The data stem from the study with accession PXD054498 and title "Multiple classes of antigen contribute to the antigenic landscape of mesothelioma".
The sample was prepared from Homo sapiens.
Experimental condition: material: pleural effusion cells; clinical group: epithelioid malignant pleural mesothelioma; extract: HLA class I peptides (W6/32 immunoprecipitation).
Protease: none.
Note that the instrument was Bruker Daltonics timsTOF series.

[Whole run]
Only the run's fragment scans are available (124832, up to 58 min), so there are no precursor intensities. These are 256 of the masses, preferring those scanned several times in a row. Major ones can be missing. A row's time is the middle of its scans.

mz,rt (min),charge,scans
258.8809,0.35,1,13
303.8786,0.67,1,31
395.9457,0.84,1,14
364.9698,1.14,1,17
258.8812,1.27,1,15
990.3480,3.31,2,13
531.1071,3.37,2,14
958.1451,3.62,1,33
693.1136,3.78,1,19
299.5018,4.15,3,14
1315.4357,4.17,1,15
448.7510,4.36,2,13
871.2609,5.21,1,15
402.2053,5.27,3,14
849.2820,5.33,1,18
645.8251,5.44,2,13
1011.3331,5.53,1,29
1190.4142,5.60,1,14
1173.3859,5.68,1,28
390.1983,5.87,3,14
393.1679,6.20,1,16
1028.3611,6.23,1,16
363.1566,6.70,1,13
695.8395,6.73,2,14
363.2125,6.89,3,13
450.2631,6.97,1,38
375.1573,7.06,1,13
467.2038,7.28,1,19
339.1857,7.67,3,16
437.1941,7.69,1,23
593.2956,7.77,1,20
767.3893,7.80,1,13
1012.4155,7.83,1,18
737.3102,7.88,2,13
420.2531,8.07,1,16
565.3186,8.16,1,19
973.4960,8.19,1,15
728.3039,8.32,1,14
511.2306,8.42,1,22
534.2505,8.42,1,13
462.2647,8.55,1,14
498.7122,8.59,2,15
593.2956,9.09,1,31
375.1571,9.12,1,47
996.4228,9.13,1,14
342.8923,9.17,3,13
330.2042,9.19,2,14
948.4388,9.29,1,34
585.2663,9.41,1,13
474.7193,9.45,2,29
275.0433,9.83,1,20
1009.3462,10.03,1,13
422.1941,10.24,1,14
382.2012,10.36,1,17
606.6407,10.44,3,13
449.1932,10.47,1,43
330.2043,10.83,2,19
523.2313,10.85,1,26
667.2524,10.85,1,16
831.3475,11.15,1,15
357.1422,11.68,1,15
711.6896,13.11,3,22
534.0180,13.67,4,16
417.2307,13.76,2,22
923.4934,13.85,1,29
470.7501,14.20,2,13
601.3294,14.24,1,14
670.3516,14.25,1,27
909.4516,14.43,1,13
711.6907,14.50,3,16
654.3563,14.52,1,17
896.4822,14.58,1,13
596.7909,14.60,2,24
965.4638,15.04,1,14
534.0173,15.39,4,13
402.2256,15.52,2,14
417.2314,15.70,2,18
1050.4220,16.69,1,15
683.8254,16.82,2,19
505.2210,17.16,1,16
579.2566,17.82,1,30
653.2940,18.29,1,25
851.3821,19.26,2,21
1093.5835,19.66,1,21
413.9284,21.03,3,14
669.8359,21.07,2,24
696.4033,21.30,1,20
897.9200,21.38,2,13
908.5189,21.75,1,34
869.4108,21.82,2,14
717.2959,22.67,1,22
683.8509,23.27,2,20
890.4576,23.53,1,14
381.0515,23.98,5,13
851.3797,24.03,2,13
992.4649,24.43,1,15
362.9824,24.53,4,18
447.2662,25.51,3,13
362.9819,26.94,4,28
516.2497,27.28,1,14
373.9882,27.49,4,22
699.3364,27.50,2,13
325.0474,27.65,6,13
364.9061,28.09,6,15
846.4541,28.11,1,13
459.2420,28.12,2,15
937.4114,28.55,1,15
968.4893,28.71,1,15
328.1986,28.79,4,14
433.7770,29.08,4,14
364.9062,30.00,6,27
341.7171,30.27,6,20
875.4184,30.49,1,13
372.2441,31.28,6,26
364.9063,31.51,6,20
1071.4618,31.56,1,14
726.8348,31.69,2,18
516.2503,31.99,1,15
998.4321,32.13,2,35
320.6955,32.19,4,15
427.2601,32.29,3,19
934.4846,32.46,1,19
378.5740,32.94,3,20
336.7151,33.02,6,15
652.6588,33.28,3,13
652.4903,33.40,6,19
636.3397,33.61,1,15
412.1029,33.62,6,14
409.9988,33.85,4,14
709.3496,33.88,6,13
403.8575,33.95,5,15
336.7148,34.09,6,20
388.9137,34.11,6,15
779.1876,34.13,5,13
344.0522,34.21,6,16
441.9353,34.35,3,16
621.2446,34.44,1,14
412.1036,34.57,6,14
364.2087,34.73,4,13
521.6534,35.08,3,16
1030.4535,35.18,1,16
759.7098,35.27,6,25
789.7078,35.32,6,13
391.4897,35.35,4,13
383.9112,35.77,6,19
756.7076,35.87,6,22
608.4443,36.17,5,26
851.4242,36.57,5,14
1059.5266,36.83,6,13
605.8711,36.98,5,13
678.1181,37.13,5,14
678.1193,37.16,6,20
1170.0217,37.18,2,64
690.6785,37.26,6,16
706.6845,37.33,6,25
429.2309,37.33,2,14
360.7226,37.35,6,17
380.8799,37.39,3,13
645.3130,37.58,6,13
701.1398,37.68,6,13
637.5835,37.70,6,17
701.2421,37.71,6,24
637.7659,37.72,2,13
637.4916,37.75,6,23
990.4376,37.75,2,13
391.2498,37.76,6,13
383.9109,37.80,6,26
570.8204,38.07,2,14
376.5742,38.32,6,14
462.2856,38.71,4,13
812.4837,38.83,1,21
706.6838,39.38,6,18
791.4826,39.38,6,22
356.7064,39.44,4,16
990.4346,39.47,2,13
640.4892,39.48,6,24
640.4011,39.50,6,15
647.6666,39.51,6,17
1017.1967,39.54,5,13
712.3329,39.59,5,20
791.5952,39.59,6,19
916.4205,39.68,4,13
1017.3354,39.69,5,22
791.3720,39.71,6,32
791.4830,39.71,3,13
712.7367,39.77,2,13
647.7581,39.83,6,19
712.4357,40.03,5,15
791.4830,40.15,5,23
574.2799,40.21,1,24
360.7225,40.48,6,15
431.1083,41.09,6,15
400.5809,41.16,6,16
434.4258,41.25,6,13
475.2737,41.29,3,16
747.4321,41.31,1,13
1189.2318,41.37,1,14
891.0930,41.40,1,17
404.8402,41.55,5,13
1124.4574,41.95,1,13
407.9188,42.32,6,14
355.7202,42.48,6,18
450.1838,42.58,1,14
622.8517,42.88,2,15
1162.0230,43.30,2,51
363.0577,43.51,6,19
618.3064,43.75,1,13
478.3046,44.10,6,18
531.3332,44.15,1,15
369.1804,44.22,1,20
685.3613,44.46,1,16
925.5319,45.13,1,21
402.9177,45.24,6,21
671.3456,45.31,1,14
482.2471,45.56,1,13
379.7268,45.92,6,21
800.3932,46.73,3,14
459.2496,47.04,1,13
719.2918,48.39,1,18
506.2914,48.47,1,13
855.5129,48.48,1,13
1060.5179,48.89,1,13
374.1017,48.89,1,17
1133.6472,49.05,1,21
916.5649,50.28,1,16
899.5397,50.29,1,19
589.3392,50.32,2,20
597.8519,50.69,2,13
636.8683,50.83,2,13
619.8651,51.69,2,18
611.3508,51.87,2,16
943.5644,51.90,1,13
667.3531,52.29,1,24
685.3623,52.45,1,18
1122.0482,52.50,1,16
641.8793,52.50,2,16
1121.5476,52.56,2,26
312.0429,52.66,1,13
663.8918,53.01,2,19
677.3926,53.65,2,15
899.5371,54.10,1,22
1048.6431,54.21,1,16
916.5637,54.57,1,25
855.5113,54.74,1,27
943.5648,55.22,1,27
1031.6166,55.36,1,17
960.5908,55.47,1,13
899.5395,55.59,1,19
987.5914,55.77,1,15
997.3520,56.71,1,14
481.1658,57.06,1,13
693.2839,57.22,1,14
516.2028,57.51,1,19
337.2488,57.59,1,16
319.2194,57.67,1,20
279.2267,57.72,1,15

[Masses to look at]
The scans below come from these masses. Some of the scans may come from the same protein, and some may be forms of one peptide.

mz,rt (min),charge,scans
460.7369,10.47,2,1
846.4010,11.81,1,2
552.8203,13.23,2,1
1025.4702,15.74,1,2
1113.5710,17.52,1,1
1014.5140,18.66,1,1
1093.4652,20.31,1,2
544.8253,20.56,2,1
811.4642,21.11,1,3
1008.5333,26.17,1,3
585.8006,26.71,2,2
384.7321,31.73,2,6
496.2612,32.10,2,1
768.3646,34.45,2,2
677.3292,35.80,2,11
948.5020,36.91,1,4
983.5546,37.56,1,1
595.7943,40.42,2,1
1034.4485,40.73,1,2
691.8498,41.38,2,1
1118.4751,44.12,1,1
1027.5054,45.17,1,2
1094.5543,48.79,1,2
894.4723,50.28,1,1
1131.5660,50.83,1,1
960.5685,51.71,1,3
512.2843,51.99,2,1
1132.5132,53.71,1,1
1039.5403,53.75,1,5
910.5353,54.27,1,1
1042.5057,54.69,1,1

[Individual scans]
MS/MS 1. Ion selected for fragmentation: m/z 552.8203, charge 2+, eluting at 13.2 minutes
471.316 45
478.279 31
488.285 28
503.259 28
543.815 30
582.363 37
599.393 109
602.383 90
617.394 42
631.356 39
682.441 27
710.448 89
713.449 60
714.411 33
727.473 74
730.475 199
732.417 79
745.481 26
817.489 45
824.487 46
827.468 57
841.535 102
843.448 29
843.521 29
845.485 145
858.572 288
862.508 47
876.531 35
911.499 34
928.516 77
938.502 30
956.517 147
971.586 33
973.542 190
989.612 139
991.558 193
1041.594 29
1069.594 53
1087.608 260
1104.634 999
Peaks accounted for:
m/z 602.383: y5
m/z 730.475: y6
m/z 858.572: y7
m/z 989.612: y8
m/z 503.259: b4
m/z 631.356: b5
m/z 845.485: b7
m/z 973.542: b8
m/z 713.449: y6-NH3
m/z 827.468: b7-H2O
m/z 956.517: b8-NH3
m/z 817.489: a7
m/z 543.815: precursor-H2O++
m/z 1104.634: precursor
Plausible peptides:
#1 DMKKKTLQL | firm
From: Dedicator of cytokinesis protein 8 (DOCK8, Q8NF50)

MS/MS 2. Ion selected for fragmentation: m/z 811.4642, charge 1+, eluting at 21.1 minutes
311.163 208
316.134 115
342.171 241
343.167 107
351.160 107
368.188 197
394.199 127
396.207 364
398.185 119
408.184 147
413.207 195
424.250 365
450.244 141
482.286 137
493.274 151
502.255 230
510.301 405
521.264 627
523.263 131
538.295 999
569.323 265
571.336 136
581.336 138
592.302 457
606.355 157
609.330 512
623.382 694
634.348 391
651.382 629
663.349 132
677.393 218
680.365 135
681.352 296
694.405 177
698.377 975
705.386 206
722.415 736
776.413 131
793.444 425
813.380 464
Peaks accounted for:
m/z 698.377: y7
m/z 424.250: b4
m/z 538.295: b5
m/z 609.330: b6
m/z 680.365: b7
m/z 681.352: y7-NH3
m/z 521.264: b5-NH3
m/z 592.302: b6-NH3
m/z 663.349: b7-NH3
m/z 510.301: a5
m/z 581.336: a6
m/z 793.444: precursor-H2O
m/z 311.163: internal PNV
Plausible peptides:
#1 LPNVNAAI | good

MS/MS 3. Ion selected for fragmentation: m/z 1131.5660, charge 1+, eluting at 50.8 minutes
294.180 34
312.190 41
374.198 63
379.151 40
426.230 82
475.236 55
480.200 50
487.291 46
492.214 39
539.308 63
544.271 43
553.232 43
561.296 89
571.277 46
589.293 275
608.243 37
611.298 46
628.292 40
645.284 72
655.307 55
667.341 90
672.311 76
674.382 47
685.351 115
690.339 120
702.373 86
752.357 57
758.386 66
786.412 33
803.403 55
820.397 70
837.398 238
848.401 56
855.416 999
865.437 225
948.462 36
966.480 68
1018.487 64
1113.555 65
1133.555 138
Peaks accounted for:
m/z 645.284: y5
m/z 855.416: y7
m/z 1018.487: y8
m/z 374.198: b3
m/z 487.291: b4
m/z 702.373: b6
m/z 865.437: b7
m/z 966.480: b8
m/z 837.398: y7-H2O
m/z 685.351: b6-NH3
m/z 848.401: b7-NH3
m/z 948.462: b8-H2O
m/z 674.382: a6
m/z 1113.555: precursor-H2O
m/z 294.180: internal PLT-H2O
m/z 312.190: internal PLT
m/z 379.151: internal TNY
m/z 426.230: internal PLTN
m/z 480.200: internal TNYT
m/z 589.293: internal PLTNY
m/z 690.339: internal PLTNYT
Plausible peptides:
#1 LYPLTNYTF | firm
From: Cleavage and polyadenylation specificity factor subunit 5 (NUDT21, O43809)

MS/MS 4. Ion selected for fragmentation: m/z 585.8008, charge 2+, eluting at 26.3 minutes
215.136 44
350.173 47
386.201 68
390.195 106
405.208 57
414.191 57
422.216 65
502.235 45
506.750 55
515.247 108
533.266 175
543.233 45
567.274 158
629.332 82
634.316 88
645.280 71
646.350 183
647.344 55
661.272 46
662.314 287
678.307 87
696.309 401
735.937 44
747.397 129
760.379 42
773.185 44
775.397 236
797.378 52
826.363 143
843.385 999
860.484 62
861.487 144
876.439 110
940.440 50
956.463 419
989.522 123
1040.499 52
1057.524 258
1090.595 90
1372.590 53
Peaks accounted for:
m/z 567.274: y4
m/z 696.309: y5
m/z 843.385: y6
m/z 956.463: y7
m/z 1057.524: y8
m/z 215.136: b2
m/z 860.484: b7
m/z 989.522: b8
m/z 678.307: y5-H2O
m/z 826.363: y6-NH3
m/z 1040.499: y8-NH3
m/z 386.201: internal EKQ
m/z 390.195: internal IFE
m/z 405.208: internal FEK
m/z 515.247: internal EKQE
m/z 533.266: internal FEKQ
Plausible peptides:
#1 ITIFEKQEY | firm
From: Dihydropyrimidine dehydrogenase [NADP(+)] (DPYD, Q12882)

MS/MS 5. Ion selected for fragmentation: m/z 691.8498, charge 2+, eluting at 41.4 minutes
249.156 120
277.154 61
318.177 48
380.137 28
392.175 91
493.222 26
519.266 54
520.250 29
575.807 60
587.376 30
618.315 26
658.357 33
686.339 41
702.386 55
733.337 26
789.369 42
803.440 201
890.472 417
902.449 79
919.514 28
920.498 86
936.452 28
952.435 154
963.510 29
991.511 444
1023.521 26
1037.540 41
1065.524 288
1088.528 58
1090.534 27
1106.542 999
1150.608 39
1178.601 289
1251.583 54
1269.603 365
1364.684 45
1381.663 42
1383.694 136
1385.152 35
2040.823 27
Peaks accounted for:
m/z 318.177: y2
m/z 587.376: y4
m/z 702.386: y5
m/z 803.440: y6
m/z 890.472: y7
m/z 991.511: y8
m/z 1106.542: y9
m/z 1269.603: y10
m/z 277.154: b2
m/z 392.175: b3
m/z 493.222: b4
m/z 952.435: b8
m/z 1065.524: b9
m/z 1178.601: b10
m/z 1088.528: y9-H2O
m/z 1251.583: y10-H2O
m/z 249.156: a2
m/z 1150.608: a10
Plausible peptides:
#1 IYDTSTDRLLW | firm
From: Interferon-stimulated gene 20 kDa protein (ISG20, Q96AZ6)

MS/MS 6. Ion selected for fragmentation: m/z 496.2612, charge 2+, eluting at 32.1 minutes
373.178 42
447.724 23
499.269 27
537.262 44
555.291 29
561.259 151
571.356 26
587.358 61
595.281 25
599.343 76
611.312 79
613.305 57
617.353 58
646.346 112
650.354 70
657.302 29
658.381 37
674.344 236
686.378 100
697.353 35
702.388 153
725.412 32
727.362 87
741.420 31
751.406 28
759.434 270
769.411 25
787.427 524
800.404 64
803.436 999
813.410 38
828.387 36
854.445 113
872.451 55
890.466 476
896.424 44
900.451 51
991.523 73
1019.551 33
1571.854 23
Relative to scan 5, the neutral mass is about 391.18 Da lighter. Shared peaks include scan 5's y5, y6 and y7. Moved by the same mass: that scan's b8 to 561.259 (b5 here), b9 to 674.344 (b6 here), b10 to 787.427 (b7 here).
Peaks accounted for:
m/z 587.358: y4
m/z 702.388: y5
m/z 803.436: y6
m/z 890.466: y7
m/z 561.259: b5
m/z 674.344: b6
m/z 787.427: b7
m/z 872.451: y7-H2O
m/z 769.411: b7-H2O
m/z 646.346: a6
m/z 759.434: a7
m/z 991.523: precursor
m/z 373.178: internal TDR
Plausible peptides:
#1 TSTDRLLW | firm
From: Interferon-stimulated gene 20 kDa protein (ISG20, Q96AZ6)

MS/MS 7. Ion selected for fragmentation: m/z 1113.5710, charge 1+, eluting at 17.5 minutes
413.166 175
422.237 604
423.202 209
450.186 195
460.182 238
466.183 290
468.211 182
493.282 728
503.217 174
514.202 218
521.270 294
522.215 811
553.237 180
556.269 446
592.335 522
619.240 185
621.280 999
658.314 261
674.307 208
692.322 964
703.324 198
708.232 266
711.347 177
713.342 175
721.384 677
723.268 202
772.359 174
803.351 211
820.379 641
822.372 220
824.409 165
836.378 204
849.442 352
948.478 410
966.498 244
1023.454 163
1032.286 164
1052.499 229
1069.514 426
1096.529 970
Peaks accounted for:
m/z 422.237: y3
m/z 592.335: y5
m/z 721.384: y6
m/z 849.442: y7
m/z 522.215: b4
m/z 621.280: b5
m/z 692.322: b6
m/z 820.379: b7
m/z 948.478: b8
m/z 674.307: b6-H2O
m/z 803.351: b7-NH3
m/z 1096.529: precursor-NH3
Plausible peptides:
#1 TYQEVAQKF | good
From: Adenosine deaminase 2 (ADA2, Q9NZK5)

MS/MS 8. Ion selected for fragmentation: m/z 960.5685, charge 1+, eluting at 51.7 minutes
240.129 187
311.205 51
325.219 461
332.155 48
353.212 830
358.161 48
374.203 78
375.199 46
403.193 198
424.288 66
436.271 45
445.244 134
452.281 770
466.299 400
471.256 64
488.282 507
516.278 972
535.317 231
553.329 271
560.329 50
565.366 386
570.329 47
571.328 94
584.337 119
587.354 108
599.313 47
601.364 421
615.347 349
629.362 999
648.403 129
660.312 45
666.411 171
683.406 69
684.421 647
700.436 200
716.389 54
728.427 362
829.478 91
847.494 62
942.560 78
Peaks accounted for:
m/z 684.421: y7
m/z 847.494: y8
m/z 374.203: b3
m/z 445.244: b4
m/z 516.278: b5
m/z 629.362: b6
m/z 728.427: b7
m/z 829.478: b8
m/z 666.411: y7-H2O
m/z 488.282: a5
m/z 601.364: a6
m/z 700.436: a7
m/z 942.560: precursor-H2O
m/z 240.129: internal PAA
m/z 332.155: internal YPA
m/z 353.212: internal PAAI
m/z 403.193: internal YPAA
m/z 452.281: internal PAAIV
m/z 553.329: internal PAAIVT
Plausible peptides:
#1 LYPAAIVTI | firm
From: Rab3 GTPase-activating protein non-catalytic subunit (RAB3GAP2, Q9H2M9)

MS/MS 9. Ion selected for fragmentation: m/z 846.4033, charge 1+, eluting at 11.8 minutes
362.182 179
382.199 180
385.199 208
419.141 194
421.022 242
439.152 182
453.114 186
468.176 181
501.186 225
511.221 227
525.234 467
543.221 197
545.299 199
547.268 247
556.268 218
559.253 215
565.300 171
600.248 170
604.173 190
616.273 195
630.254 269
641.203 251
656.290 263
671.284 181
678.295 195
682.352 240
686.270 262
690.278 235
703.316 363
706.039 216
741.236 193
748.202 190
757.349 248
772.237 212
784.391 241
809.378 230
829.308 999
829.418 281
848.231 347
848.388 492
Peaks accounted for:
m/z 547.268: y6
m/z 678.295: y7
m/z 656.290: b7
m/z 757.349: b8
Plausible peptides:
#1 APMPTASTA | good
From: Ribonucleoside-diphosphate reductase large subunit (RRM1, P23921)

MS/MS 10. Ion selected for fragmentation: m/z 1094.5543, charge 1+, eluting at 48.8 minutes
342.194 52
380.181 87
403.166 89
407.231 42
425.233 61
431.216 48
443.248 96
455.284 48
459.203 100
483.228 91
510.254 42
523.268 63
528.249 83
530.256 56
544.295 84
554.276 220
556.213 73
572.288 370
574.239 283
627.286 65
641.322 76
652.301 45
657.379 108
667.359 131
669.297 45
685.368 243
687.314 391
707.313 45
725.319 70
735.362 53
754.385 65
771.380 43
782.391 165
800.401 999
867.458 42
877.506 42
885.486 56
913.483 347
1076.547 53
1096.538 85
Peaks accounted for:
m/z 523.268: y4
m/z 652.301: y5
m/z 342.194: b3
m/z 443.248: b4
m/z 572.288: b5
m/z 685.368: b6
m/z 800.401: b7
m/z 913.483: b8
m/z 735.362: y6-H2O
m/z 425.233: b4-H2O
m/z 554.276: b5-H2O
m/z 667.359: b6-H2O
m/z 782.391: b7-H2O
m/z 544.295: a5
m/z 657.379: a6
m/z 885.486: a8
m/z 1076.547: precursor-H2O
m/z 459.203: internal LDTE
Plausible peptides:
#1 LLDTELDLY | firm
From: RNA-binding protein 26 (RBM26, Q5T8P6)

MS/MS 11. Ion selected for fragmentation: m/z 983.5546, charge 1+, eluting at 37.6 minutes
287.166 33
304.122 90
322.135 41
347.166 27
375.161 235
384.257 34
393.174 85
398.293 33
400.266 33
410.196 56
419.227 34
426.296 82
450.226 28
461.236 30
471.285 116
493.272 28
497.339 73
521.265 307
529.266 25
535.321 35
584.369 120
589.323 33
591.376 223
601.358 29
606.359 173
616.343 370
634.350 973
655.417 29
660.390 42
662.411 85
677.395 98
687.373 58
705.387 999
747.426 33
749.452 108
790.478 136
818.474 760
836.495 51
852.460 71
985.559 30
Peaks accounted for:
m/z 591.376: y5
m/z 662.411: y6
m/z 749.452: y7
m/z 322.135: b3
m/z 393.174: b4
m/z 521.265: b5
m/z 634.350: b6
m/z 705.387: b7
m/z 818.474: b8
m/z 375.161: b4-H2O
m/z 616.343: b6-H2O
m/z 687.373: b7-H2O
m/z 493.272: a5
m/z 606.359: a6
m/z 677.395: a7
m/z 790.478: a8
m/z 287.166: internal SAK
m/z 384.257: internal AKIA
m/z 450.226: internal YSAK
Plausible peptides:
#1 AYSAKIALF | firm
From: Dihydropyrimidine dehydrogenase [NADP(+)] (DPYD, Q12882)

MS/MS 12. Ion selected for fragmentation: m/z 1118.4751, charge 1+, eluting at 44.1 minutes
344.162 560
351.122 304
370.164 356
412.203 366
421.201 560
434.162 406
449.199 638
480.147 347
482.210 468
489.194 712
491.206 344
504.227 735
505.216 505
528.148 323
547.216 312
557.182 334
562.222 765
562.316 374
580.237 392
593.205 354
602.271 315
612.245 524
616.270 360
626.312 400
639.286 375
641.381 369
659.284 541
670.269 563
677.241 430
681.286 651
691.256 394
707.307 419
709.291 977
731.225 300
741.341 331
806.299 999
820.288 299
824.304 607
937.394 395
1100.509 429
Peaks accounted for:
m/z 670.269: y5
m/z 449.199: b4
m/z 580.237: b5
m/z 824.304: b7
m/z 937.394: b8
m/z 562.222: b5-H2O
m/z 806.299: b7-H2O
m/z 421.201: a4
m/z 489.194: internal MEDL
Plausible peptides:
#1 FSDVMEDLY | good
From: Ribonucleoside-diphosphate reductase large subunit (RRM1, P23921)

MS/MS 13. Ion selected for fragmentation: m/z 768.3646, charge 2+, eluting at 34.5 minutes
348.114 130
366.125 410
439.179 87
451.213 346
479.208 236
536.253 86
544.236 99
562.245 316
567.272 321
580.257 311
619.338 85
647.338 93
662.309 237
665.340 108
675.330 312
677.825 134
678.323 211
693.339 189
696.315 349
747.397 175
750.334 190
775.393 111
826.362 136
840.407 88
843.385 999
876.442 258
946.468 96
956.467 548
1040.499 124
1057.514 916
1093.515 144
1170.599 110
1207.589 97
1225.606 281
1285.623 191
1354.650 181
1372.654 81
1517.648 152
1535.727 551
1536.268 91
Against scan 4, this peptide measures about 365.13 Da heavier. Recurring here: that scan's y4, y5, y6, y7 and y8. Moved by the same mass: that scan's b2 to 580.257 (b5 here), b7 to 1225.606 (b10 here), b8 to 1354.650 (b11 here).
Peaks accounted for:
m/z 439.179: y3
m/z 567.272: y4
m/z 696.315: y5
m/z 843.385: y6
m/z 956.467: y7
m/z 1057.514: y8
m/z 1170.599: y9
m/z 1285.623: y10
m/z 1372.654: y11
m/z 366.125: b3
m/z 479.208: b4
m/z 580.257: b5
m/z 693.339: b6
m/z 840.407: b7
m/z 1225.606: b10
m/z 1354.650: b11
m/z 677.825: b11++
m/z 826.362: y6-NH3
m/z 348.114: b3-H2O
m/z 562.245: b5-H2O
m/z 675.330: b6-H2O
m/z 1207.589: b10-H2O
m/z 451.213: a4
m/z 665.340: a6
m/z 1535.727: precursor
m/z 678.323: b11++ isotope
Plausible peptides:
#1 YSDITIFEKQEY | firm
From: Dihydropyrimidine dehydrogenase [NADP(+)] (DPYD, Q12882)

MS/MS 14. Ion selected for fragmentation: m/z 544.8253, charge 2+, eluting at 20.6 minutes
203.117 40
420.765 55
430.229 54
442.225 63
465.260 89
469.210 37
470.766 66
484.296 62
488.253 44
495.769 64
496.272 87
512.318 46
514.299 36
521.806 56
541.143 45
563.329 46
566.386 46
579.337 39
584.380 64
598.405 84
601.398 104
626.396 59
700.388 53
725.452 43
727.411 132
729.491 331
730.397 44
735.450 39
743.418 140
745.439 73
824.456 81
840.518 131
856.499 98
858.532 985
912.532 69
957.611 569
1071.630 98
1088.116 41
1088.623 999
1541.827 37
Peaks accounted for:
m/z 601.398: y5
m/z 729.491: y6
m/z 858.532: y7
m/z 957.611: y8
m/z 488.253: b4
m/z 743.418: b6
m/z 856.499: b7
m/z 840.518: y7-H2O
m/z 420.765: y7-H2O++
m/z 470.766: b8-NH3++
m/z 203.117: a2
Plausible peptides:
#1 MVEKRVLTL | firm
From: Protein kinase C delta type (PRKCD, Q05655)

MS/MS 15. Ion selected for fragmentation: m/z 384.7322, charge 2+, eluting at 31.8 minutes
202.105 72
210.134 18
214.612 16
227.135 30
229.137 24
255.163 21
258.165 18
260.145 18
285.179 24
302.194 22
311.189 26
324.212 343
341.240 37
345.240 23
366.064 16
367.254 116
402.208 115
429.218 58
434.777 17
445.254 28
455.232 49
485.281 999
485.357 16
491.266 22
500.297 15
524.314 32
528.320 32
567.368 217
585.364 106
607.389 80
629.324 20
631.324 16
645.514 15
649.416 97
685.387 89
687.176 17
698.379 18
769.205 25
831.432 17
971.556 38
Peaks accounted for: -
Plausible peptides: unidentified

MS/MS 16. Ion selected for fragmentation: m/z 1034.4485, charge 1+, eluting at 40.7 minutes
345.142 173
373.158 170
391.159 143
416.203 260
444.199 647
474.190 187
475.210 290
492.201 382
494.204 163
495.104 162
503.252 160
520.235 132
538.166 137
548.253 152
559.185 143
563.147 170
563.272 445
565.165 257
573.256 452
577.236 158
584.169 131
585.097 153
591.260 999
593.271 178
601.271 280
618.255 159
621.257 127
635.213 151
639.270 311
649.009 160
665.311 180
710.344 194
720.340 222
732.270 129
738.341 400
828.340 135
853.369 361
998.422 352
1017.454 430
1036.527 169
Peaks accounted for:
m/z 373.158: b4
m/z 444.199: b5
m/z 591.260: b6
m/z 738.341: b7
m/z 853.369: b8
m/z 573.256: b6-H2O
m/z 720.340: b7-H2O
m/z 416.203: a5
m/z 563.272: a6
m/z 710.344: a7
m/z 1017.454: precursor-NH3
m/z 391.159: internal DGAF
Plausible peptides:
#1 VTDGAFFDY | firm
From: F-box only protein 4 (FBXO4, Q9UKT5)

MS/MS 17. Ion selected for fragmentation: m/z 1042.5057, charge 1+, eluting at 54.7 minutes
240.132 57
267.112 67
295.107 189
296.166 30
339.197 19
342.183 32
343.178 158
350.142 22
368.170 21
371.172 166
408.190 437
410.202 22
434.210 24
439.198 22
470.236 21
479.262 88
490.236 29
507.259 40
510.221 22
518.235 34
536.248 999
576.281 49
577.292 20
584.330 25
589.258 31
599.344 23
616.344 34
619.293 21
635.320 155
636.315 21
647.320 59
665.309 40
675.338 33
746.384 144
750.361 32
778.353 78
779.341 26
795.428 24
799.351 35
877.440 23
Peaks accounted for:
m/z 368.170: y3
m/z 439.198: y4
m/z 536.248: y5
m/z 635.320: y6
m/z 295.107: b2
m/z 408.190: b3
m/z 507.259: b4
m/z 675.338: b6
m/z 746.384: b7
m/z 877.440: b8
m/z 267.112: a2
m/z 479.262: a4
m/z 240.132: internal PAA
m/z 339.197: internal VPAA
m/z 371.172: internal PAAM
m/z 636.315: y6 isotope
Plausible peptides:
#1 MYLVPAAMF | firm
From: Glutamine synthetase (GLUL, P15104)

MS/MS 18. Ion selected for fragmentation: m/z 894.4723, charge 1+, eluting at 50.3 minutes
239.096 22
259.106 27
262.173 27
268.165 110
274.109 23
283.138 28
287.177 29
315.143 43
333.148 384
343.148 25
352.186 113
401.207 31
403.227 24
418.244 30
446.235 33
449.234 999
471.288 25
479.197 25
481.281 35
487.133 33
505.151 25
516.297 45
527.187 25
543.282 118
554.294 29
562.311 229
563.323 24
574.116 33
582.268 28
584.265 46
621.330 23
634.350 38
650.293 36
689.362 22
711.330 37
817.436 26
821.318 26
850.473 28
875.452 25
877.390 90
Peaks accounted for:
m/z 239.096: y2
m/z 352.186: y3
m/z 449.234: y4
m/z 562.311: y5
m/z 333.148: b3
m/z 446.235: b4
m/z 543.282: b5
m/z 268.165: internal PLG
m/z 471.288: internal FLPL
m/z 563.323: y5 isotope
Plausible peptides:
#1 NAFLPLGY | firm
From: Paired amphipathic helix protein Sin3b (SIN3B, O75182)

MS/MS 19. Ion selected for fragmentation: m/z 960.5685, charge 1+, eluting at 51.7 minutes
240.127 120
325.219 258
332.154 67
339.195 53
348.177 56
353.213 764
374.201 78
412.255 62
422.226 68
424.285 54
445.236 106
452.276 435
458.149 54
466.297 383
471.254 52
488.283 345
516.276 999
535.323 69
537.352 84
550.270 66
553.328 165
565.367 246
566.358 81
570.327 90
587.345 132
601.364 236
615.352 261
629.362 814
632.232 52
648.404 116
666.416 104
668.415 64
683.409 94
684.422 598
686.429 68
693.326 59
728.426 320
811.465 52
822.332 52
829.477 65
The same precursor as scan 8 and at about the same time. Shared peaks include scan 8's b3, b4, b5, b6, b7, b8 and y7.
Peaks accounted for:
m/z 684.422: y7
m/z 374.201: b3
m/z 445.236: b4
m/z 516.276: b5
m/z 629.362: b6
m/z 728.426: b7
m/z 829.477: b8
m/z 666.416: y7-H2O
m/z 811.465: b8-H2O
m/z 488.283: a5
m/z 601.364: a6
m/z 240.127: internal PAA
m/z 332.154: internal YPA
m/z 353.213: internal PAAI
m/z 452.276: internal PAAIV
m/z 553.328: internal PAAIVT
Plausible peptides:
#1 LYPAAIVTI | firm
From: Rab3 GTPase-activating protein non-catalytic subunit (RAB3GAP2, Q9H2M9)

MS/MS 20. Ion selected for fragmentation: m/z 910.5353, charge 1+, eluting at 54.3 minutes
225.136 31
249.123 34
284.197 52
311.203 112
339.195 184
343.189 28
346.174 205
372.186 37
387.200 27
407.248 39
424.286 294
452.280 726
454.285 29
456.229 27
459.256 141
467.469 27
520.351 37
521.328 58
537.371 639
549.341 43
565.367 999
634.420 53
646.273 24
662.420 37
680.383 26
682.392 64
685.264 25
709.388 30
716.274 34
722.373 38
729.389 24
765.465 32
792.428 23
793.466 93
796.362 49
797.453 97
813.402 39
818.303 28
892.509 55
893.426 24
Peaks accounted for:
m/z 249.123: y2
m/z 346.174: y3
m/z 459.256: y4
m/z 797.453: y8
m/z 339.195: b4
m/z 452.280: b5
m/z 565.367: b6
m/z 662.420: b7
m/z 793.466: b8
m/z 311.203: a4
m/z 424.286: a5
m/z 537.371: a6
m/z 634.420: a7
m/z 765.465: a8
m/z 892.509: precursor-H2O
m/z 284.197: internal GIL
Plausible peptides:
#1 LPAGILPMV | firm
From: Double-stranded RNA-binding protein Staufen homolog 1 (STAU1, O95793)

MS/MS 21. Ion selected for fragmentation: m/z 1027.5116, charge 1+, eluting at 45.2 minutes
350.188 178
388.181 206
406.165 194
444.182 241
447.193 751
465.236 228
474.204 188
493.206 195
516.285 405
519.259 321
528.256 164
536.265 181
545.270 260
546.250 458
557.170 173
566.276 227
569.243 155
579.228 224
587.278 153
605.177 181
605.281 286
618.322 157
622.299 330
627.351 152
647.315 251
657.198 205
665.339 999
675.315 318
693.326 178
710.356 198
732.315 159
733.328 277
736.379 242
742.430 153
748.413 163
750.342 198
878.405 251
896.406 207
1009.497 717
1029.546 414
Peaks accounted for:
m/z 465.236: y4
m/z 566.276: y5
m/z 736.379: y7
m/z 896.406: b8
m/z 605.281: y6-H2O
m/z 545.270: b5-H2O
m/z 546.250: b5-NH3
m/z 693.326: b6-NH3
m/z 750.342: b7-NH3
m/z 878.405: b8-H2O
m/z 1009.497: precursor-H2O
Plausible peptides:
#1 QYLGTFGEL | firm
From: Dihydropyrimidine dehydrogenase [NADP(+)] (DPYD, Q12882)

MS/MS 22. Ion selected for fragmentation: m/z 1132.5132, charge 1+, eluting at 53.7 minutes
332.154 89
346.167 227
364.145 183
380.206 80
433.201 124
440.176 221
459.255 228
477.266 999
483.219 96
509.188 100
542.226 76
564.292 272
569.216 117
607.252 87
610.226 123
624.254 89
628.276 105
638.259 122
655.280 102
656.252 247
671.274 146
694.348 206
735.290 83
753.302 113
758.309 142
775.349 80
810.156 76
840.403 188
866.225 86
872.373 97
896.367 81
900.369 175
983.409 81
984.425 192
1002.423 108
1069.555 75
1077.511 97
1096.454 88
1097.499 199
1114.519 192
Peaks accounted for:
m/z 380.206: y3
m/z 477.266: y4
m/z 564.292: y5
m/z 840.403: y7
m/z 440.176: b3
m/z 569.216: b4
m/z 656.252: b5
m/z 753.302: b6
m/z 900.369: b7
m/z 459.255: y4-H2O
m/z 735.290: b6-H2O
m/z 983.409: b8-H2O
m/z 872.373: a7
m/z 1114.519: precursor-H2O
m/z 332.154: internal SPF
m/z 346.167: internal PFT
m/z 364.145: internal FES
m/z 433.201: internal SPFT
Plausible peptides:
#1 EYFESPFTI | firm
From: Cytochrome c oxidase subunit 3 (MT-CO3, P00414)

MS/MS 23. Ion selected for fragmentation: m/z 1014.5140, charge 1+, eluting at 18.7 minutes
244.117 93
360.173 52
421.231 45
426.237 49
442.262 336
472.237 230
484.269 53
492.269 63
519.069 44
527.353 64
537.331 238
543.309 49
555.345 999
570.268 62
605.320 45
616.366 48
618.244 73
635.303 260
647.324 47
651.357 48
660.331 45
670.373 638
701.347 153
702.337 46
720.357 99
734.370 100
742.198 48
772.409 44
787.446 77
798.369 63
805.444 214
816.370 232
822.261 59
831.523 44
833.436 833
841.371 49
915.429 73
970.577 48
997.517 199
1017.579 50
Peaks accounted for:
m/z 701.347: y5
m/z 816.370: y6
m/z 915.429: y7
m/z 442.262: b4
m/z 555.345: b5
m/z 670.373: b6
m/z 833.436: b7
m/z 798.369: y6-H2O
m/z 537.331: b5-H2O
m/z 527.353: a5
m/z 805.444: a7
m/z 472.237: internal DKID
Plausible peptides:
#1 VVDKIDYY | firm
From: Importin-8 (IPO8, O15397)

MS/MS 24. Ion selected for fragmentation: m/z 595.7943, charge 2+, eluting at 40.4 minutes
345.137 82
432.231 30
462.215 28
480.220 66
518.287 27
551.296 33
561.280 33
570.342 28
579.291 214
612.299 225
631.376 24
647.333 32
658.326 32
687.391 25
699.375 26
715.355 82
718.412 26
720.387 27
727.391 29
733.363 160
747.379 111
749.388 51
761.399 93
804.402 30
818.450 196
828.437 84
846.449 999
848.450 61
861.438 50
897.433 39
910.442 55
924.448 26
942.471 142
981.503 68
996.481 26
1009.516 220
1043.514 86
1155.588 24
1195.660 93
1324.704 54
Peaks accounted for:
m/z 345.137: y2
m/z 612.299: y5
m/z 942.471: y8
m/z 1043.514: y9
m/z 480.220: b4
m/z 579.291: b5
m/z 733.363: b7
m/z 846.449: b8
m/z 1009.516: b9
m/z 462.215: b4-H2O
m/z 561.280: b5-H2O
m/z 658.326: b6-H2O
m/z 715.355: b7-H2O
m/z 828.437: b8-H2O
m/z 551.296: a5
m/z 818.450: a8
m/z 981.503: a9
m/z 432.231: internal TCKV
Plausible peptides:
#1 FTCKVPGLYY | firm
From: Complement C1q subcomponent subunit B (C1QB, P02746) (or a close relative)

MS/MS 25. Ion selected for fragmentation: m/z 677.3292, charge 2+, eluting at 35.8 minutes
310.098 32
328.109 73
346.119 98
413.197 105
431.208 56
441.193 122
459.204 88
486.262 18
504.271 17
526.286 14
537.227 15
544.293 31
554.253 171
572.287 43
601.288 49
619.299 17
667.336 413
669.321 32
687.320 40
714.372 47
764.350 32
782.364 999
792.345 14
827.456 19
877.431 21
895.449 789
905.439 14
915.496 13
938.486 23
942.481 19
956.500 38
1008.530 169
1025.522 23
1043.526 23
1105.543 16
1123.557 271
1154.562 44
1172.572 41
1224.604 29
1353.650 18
Peaks accounted for:
m/z 554.253: y4
m/z 667.336: y5
m/z 782.364: y6
m/z 895.449: y7
m/z 1008.530: y8
m/z 1123.557: y9
m/z 1224.604: y10
m/z 346.119: b3
m/z 459.204: b4
m/z 572.287: b5
m/z 687.320: b6
m/z 956.500: b8
m/z 1043.526: b9
m/z 1172.572: b10
m/z 537.227: y4-NH3
m/z 764.350: y6-H2O
m/z 877.431: y7-H2O
m/z 1105.543: y9-H2O
m/z 328.109: b3-H2O
m/z 441.193: b4-H2O
m/z 938.486: b8-H2O
m/z 1025.522: b9-H2O
m/z 1154.562: b10-H2O
m/z 431.208: a4
m/z 544.293: a5
m/z 1353.650: precursor
m/z 486.262: internal IRSE
Plausible peptides:
#1 ETDLLDIRSEY | firm
From: Annexin A11 (ANXA11, P50995)

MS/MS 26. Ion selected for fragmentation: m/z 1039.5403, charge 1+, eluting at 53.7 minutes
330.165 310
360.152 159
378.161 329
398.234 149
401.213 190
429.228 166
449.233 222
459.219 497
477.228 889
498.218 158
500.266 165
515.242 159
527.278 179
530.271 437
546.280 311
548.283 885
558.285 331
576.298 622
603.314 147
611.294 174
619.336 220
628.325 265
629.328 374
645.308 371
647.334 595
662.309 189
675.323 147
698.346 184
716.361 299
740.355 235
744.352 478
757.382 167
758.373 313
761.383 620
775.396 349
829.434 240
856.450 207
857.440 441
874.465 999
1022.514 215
Peaks accounted for:
m/z 477.228: b4
m/z 576.298: b5
m/z 647.334: b6
m/z 761.383: b7
m/z 874.465: b8
m/z 546.280: y5-NH3
m/z 675.323: y6-NH3
m/z 775.396: y7-H2O
m/z 459.219: b4-H2O
m/z 558.285: b5-H2O
m/z 629.328: b6-H2O
m/z 744.352: b7-NH3
m/z 856.450: b8-H2O
m/z 857.440: b8-NH3
m/z 449.233: a4
m/z 619.336: a6
m/z 1022.514: precursor-NH3
m/z 330.165: internal TEV
m/z 360.152: internal FTE-H2O
m/z 378.161: internal FTE
m/z 398.234: internal VANL
Plausible peptides:
#1 VFTEVANLF | firm
From: Paired amphipathic helix protein Sin3b (SIN3B, O75182)

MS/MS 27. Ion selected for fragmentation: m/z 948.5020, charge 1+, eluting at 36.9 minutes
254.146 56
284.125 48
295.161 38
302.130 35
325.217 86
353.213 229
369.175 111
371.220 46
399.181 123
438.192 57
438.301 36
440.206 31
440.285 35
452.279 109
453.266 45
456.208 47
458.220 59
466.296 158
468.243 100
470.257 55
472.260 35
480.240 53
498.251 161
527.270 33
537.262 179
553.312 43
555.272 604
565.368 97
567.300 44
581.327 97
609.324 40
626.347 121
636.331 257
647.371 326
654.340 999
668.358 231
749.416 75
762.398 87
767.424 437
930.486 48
Peaks accounted for:
m/z 295.161: y2
m/z 647.371: y6
m/z 762.398: y7
m/z 302.130: b3
m/z 399.181: b4
m/z 498.251: b5
m/z 555.272: b6
m/z 654.340: b7
m/z 767.424: b8
m/z 480.240: b5-H2O
m/z 537.262: b6-H2O
m/z 636.331: b7-H2O
m/z 749.416: b8-H2O
m/z 470.257: a5
m/z 527.270: a6
m/z 626.347: a7
m/z 930.486: precursor-H2O
m/z 254.146: internal PVG
m/z 353.213: internal PVGV
m/z 369.175: internal DPVG
m/z 466.296: internal PVGVL
Plausible peptides:
#1 VSDPVGVLY | firm
From: JNK1/MAPK8-associated membrane protein (JKAMP, Q9P055)

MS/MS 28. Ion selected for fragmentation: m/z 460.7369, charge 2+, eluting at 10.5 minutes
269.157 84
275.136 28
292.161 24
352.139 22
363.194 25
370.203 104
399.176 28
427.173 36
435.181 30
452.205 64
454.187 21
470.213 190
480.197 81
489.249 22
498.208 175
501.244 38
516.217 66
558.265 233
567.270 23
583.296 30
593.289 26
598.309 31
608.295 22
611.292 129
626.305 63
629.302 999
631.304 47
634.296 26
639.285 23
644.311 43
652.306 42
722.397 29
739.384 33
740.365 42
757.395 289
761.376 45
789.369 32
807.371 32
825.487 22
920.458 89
Peaks accounted for:
m/z 269.157: y2
m/z 370.203: y3
m/z 501.244: y4
m/z 558.265: y5
m/z 629.302: y6
m/z 757.395: y7
m/z 292.161: b2
m/z 363.194: b3
m/z 652.306: b6
m/z 789.369: b7
m/z 611.292: y6-H2O
m/z 739.384: y7-H2O
m/z 740.365: y7-NH3
m/z 275.136: b2-NH3
m/z 634.296: b6-H2O
m/z 761.376: a7
m/z 920.458: precursor
m/z 427.173: internal GMTH
Plausible peptides:
#1 YKAGMTHI | firm
From: Large ribosomal subunit protein uL3 (RPL3, P39023)

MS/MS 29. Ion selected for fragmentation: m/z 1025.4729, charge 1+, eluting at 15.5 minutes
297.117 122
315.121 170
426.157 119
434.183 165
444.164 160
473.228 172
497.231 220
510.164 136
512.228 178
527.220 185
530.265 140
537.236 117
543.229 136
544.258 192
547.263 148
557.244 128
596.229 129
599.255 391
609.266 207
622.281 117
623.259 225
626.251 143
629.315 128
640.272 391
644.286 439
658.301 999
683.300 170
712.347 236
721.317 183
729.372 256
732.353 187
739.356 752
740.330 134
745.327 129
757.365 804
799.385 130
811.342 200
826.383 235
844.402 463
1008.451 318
Peaks accounted for:
m/z 811.342: y7
m/z 473.228: b4
m/z 658.301: b6
m/z 757.365: b7
m/z 844.402: b8
m/z 512.228: b5-H2O
m/z 739.356: b7-H2O
m/z 740.330: b7-NH3
m/z 826.383: b8-H2O
m/z 729.372: a7
m/z 1008.451: precursor-NH3
m/z 444.164: internal EEGQ
Plausible peptides:
#1 LTEEGQVSY | firm
From: Protein phosphatase 1M (PPM1M, Q96MI6)

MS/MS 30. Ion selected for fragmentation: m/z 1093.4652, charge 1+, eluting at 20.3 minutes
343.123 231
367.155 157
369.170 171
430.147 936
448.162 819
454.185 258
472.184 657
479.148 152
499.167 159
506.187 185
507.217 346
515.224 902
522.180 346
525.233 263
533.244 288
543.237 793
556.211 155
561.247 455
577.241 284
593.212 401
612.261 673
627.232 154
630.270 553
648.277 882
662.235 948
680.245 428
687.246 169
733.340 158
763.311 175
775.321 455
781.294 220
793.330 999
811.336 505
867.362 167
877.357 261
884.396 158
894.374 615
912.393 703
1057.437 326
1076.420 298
Peaks accounted for:
m/z 733.340: y6
m/z 448.162: b5
m/z 561.247: b6
m/z 648.277: b7
m/z 811.336: b8
m/z 912.393: b9
m/z 430.147: b5-H2O
m/z 543.237: b6-H2O
m/z 630.270: b7-H2O
m/z 793.330: b8-H2O
m/z 894.374: b9-H2O
m/z 533.244: a6
m/z 884.396: a9
m/z 1076.420: precursor-NH3
Plausible peptides:
#1 SSDASISYTY | firm
From: Lymphocyte antigen 96 (LY96, Q9Y6Y9)

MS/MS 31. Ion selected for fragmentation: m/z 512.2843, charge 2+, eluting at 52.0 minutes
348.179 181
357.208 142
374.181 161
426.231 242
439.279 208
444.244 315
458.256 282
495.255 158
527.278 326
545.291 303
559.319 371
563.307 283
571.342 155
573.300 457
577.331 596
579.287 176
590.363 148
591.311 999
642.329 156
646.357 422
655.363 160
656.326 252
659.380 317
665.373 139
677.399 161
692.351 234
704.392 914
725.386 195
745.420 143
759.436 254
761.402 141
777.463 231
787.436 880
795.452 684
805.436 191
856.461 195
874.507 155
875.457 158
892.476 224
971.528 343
Peaks accounted for:
m/z 795.452: y7
m/z 357.208: b3
m/z 444.244: b4
m/z 591.311: b5
m/z 704.392: b6
m/z 805.436: b7
m/z 892.476: b8
m/z 426.231: b4-H2O
m/z 573.300: b5-H2O
m/z 787.436: b7-H2O
m/z 875.457: b8-NH3
m/z 563.307: a5
Plausible peptides:
#1 DIKSFITSI | firm
From: Dihydropyrimidine dehydrogenase [NADP(+)] (DPYD, Q12882)

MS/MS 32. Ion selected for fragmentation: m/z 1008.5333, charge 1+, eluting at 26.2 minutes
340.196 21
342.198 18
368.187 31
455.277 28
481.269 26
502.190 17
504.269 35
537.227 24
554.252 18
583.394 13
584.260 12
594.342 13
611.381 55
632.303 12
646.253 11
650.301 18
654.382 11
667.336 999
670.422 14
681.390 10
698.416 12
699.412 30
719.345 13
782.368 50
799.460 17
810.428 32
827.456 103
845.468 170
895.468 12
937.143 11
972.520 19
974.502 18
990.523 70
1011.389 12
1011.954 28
Relative to scan 25, this peptide measures about 345.12 Da lighter. Shared peaks include scan 25's y4, y5 and y6. Moved by the same mass: scan 25's b6 to 342.198 (b3 here), b8 to 611.381 (b5 here), b9 to 698.416 (b6 here), b10 to 827.456 (b7 here).
Peaks accounted for:
m/z 554.252: y4
m/z 667.336: y5
m/z 782.368: y6
m/z 342.198: b3
m/z 455.277: b4
m/z 611.381: b5
m/z 698.416: b6
m/z 827.456: b7
m/z 537.227: y4-NH3
m/z 650.301: y5-NH3
m/z 681.390: b6-NH3
m/z 810.428: b7-NH3
m/z 583.394: a5
m/z 670.422: a6
m/z 799.460: a7
m/z 990.523: precursor-H2O
Plausible peptides:
#1 LLDIRSEY | firm
From: Annexin A11 (ANXA11, P50995)

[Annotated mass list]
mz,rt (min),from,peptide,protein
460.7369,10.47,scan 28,YKAGMTHI,RPL3
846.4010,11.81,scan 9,APMPTASTA,RRM1
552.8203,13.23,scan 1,DMKKKTLQL,DOCK8
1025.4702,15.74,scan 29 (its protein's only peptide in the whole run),LTEEGQVSY,PPM1M (rests on one peptide)
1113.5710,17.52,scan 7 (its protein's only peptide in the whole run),TYQEVAQKF,ADA2 (rests on one peptide)
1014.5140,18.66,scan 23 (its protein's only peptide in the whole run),VVDKIDYY,IPO8 (rests on one peptide)
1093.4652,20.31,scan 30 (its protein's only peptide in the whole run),SSDASISYTY,LY96 (rests on one peptide)
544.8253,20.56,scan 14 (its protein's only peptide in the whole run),MVEKRVLTL,PRKCD (rests on one peptide)
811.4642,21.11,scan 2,LPNVNAAI,-
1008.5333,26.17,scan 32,LLDIRSEY,ANXA11
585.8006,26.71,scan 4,ITIFEKQEY,DPYD
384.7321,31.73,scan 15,unassigned,-
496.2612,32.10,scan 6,TSTDRLLW,ISG20
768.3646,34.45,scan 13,YSDITIFEKQEY,DPYD
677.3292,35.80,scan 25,ETDLLDIRSEY,ANXA11
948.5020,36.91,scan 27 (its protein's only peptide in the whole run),VSDPVGVLY,JKAMP (rests on one peptide)
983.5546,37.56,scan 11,AYSAKIALF,DPYD
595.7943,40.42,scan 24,FTCKVPGLYY,C1QB (or a close relative)
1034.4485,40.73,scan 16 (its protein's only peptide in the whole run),VTDGAFFDY,FBXO4 (rests on one peptide)
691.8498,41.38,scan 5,IYDTSTDRLLW,ISG20
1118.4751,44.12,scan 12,FSDVMEDLY,RRM1
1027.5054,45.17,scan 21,QYLGTFGEL,DPYD
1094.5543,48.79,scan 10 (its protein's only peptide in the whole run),LLDTELDLY,RBM26 (rests on one peptide)
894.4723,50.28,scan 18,NAFLPLGY,SIN3B
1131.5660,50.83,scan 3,LYPLTNYTF,NUDT21
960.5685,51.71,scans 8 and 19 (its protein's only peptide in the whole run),LYPAAIVTI,RAB3GAP2 (rests on one peptide)
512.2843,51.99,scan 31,DIKSFITSI,DPYD
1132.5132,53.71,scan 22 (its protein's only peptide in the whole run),EYFESPFTI,MT-CO3 (rests on one peptide)
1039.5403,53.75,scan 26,VFTEVANLF,SIN3B
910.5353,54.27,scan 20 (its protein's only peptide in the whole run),LPAGILPMV,STAU1 (rests on one peptide)
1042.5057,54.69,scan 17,MYLVPAAMF,GLUL

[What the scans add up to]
- Scans 4, 11, 13, 21 and 31: 5 peptides of Dihydropyrimidine dehydrogenase [NADP(+)] (DPYD, Q12882). These scans cover residues 96-104, 185-193, 211-222 and 930-938 of its 1025 residues.
- Scans 5 and 6: 2 peptides of Interferon-stimulated gene 20 kDa protein (ISG20, Q96AZ6). These scans cover residues 107-117 of its 181 residues.
- Scans 9 and 12: 2 peptides of Ribonucleoside-diphosphate reductase large subunit (RRM1, P23921). These scans cover residues 94-102 and 600-608 of its 792 residues.
- Scans 18 and 26: 2 peptides of Paired amphipathic helix protein Sin3b (SIN3B, O75182). These scans cover residues 101-108 and 213-221 of its 1162 residues.
- Scans 25 and 32: 2 peptides of Annexin A11 (ANXA11, P50995). These scans cover residues 463-473 of its 505 residues.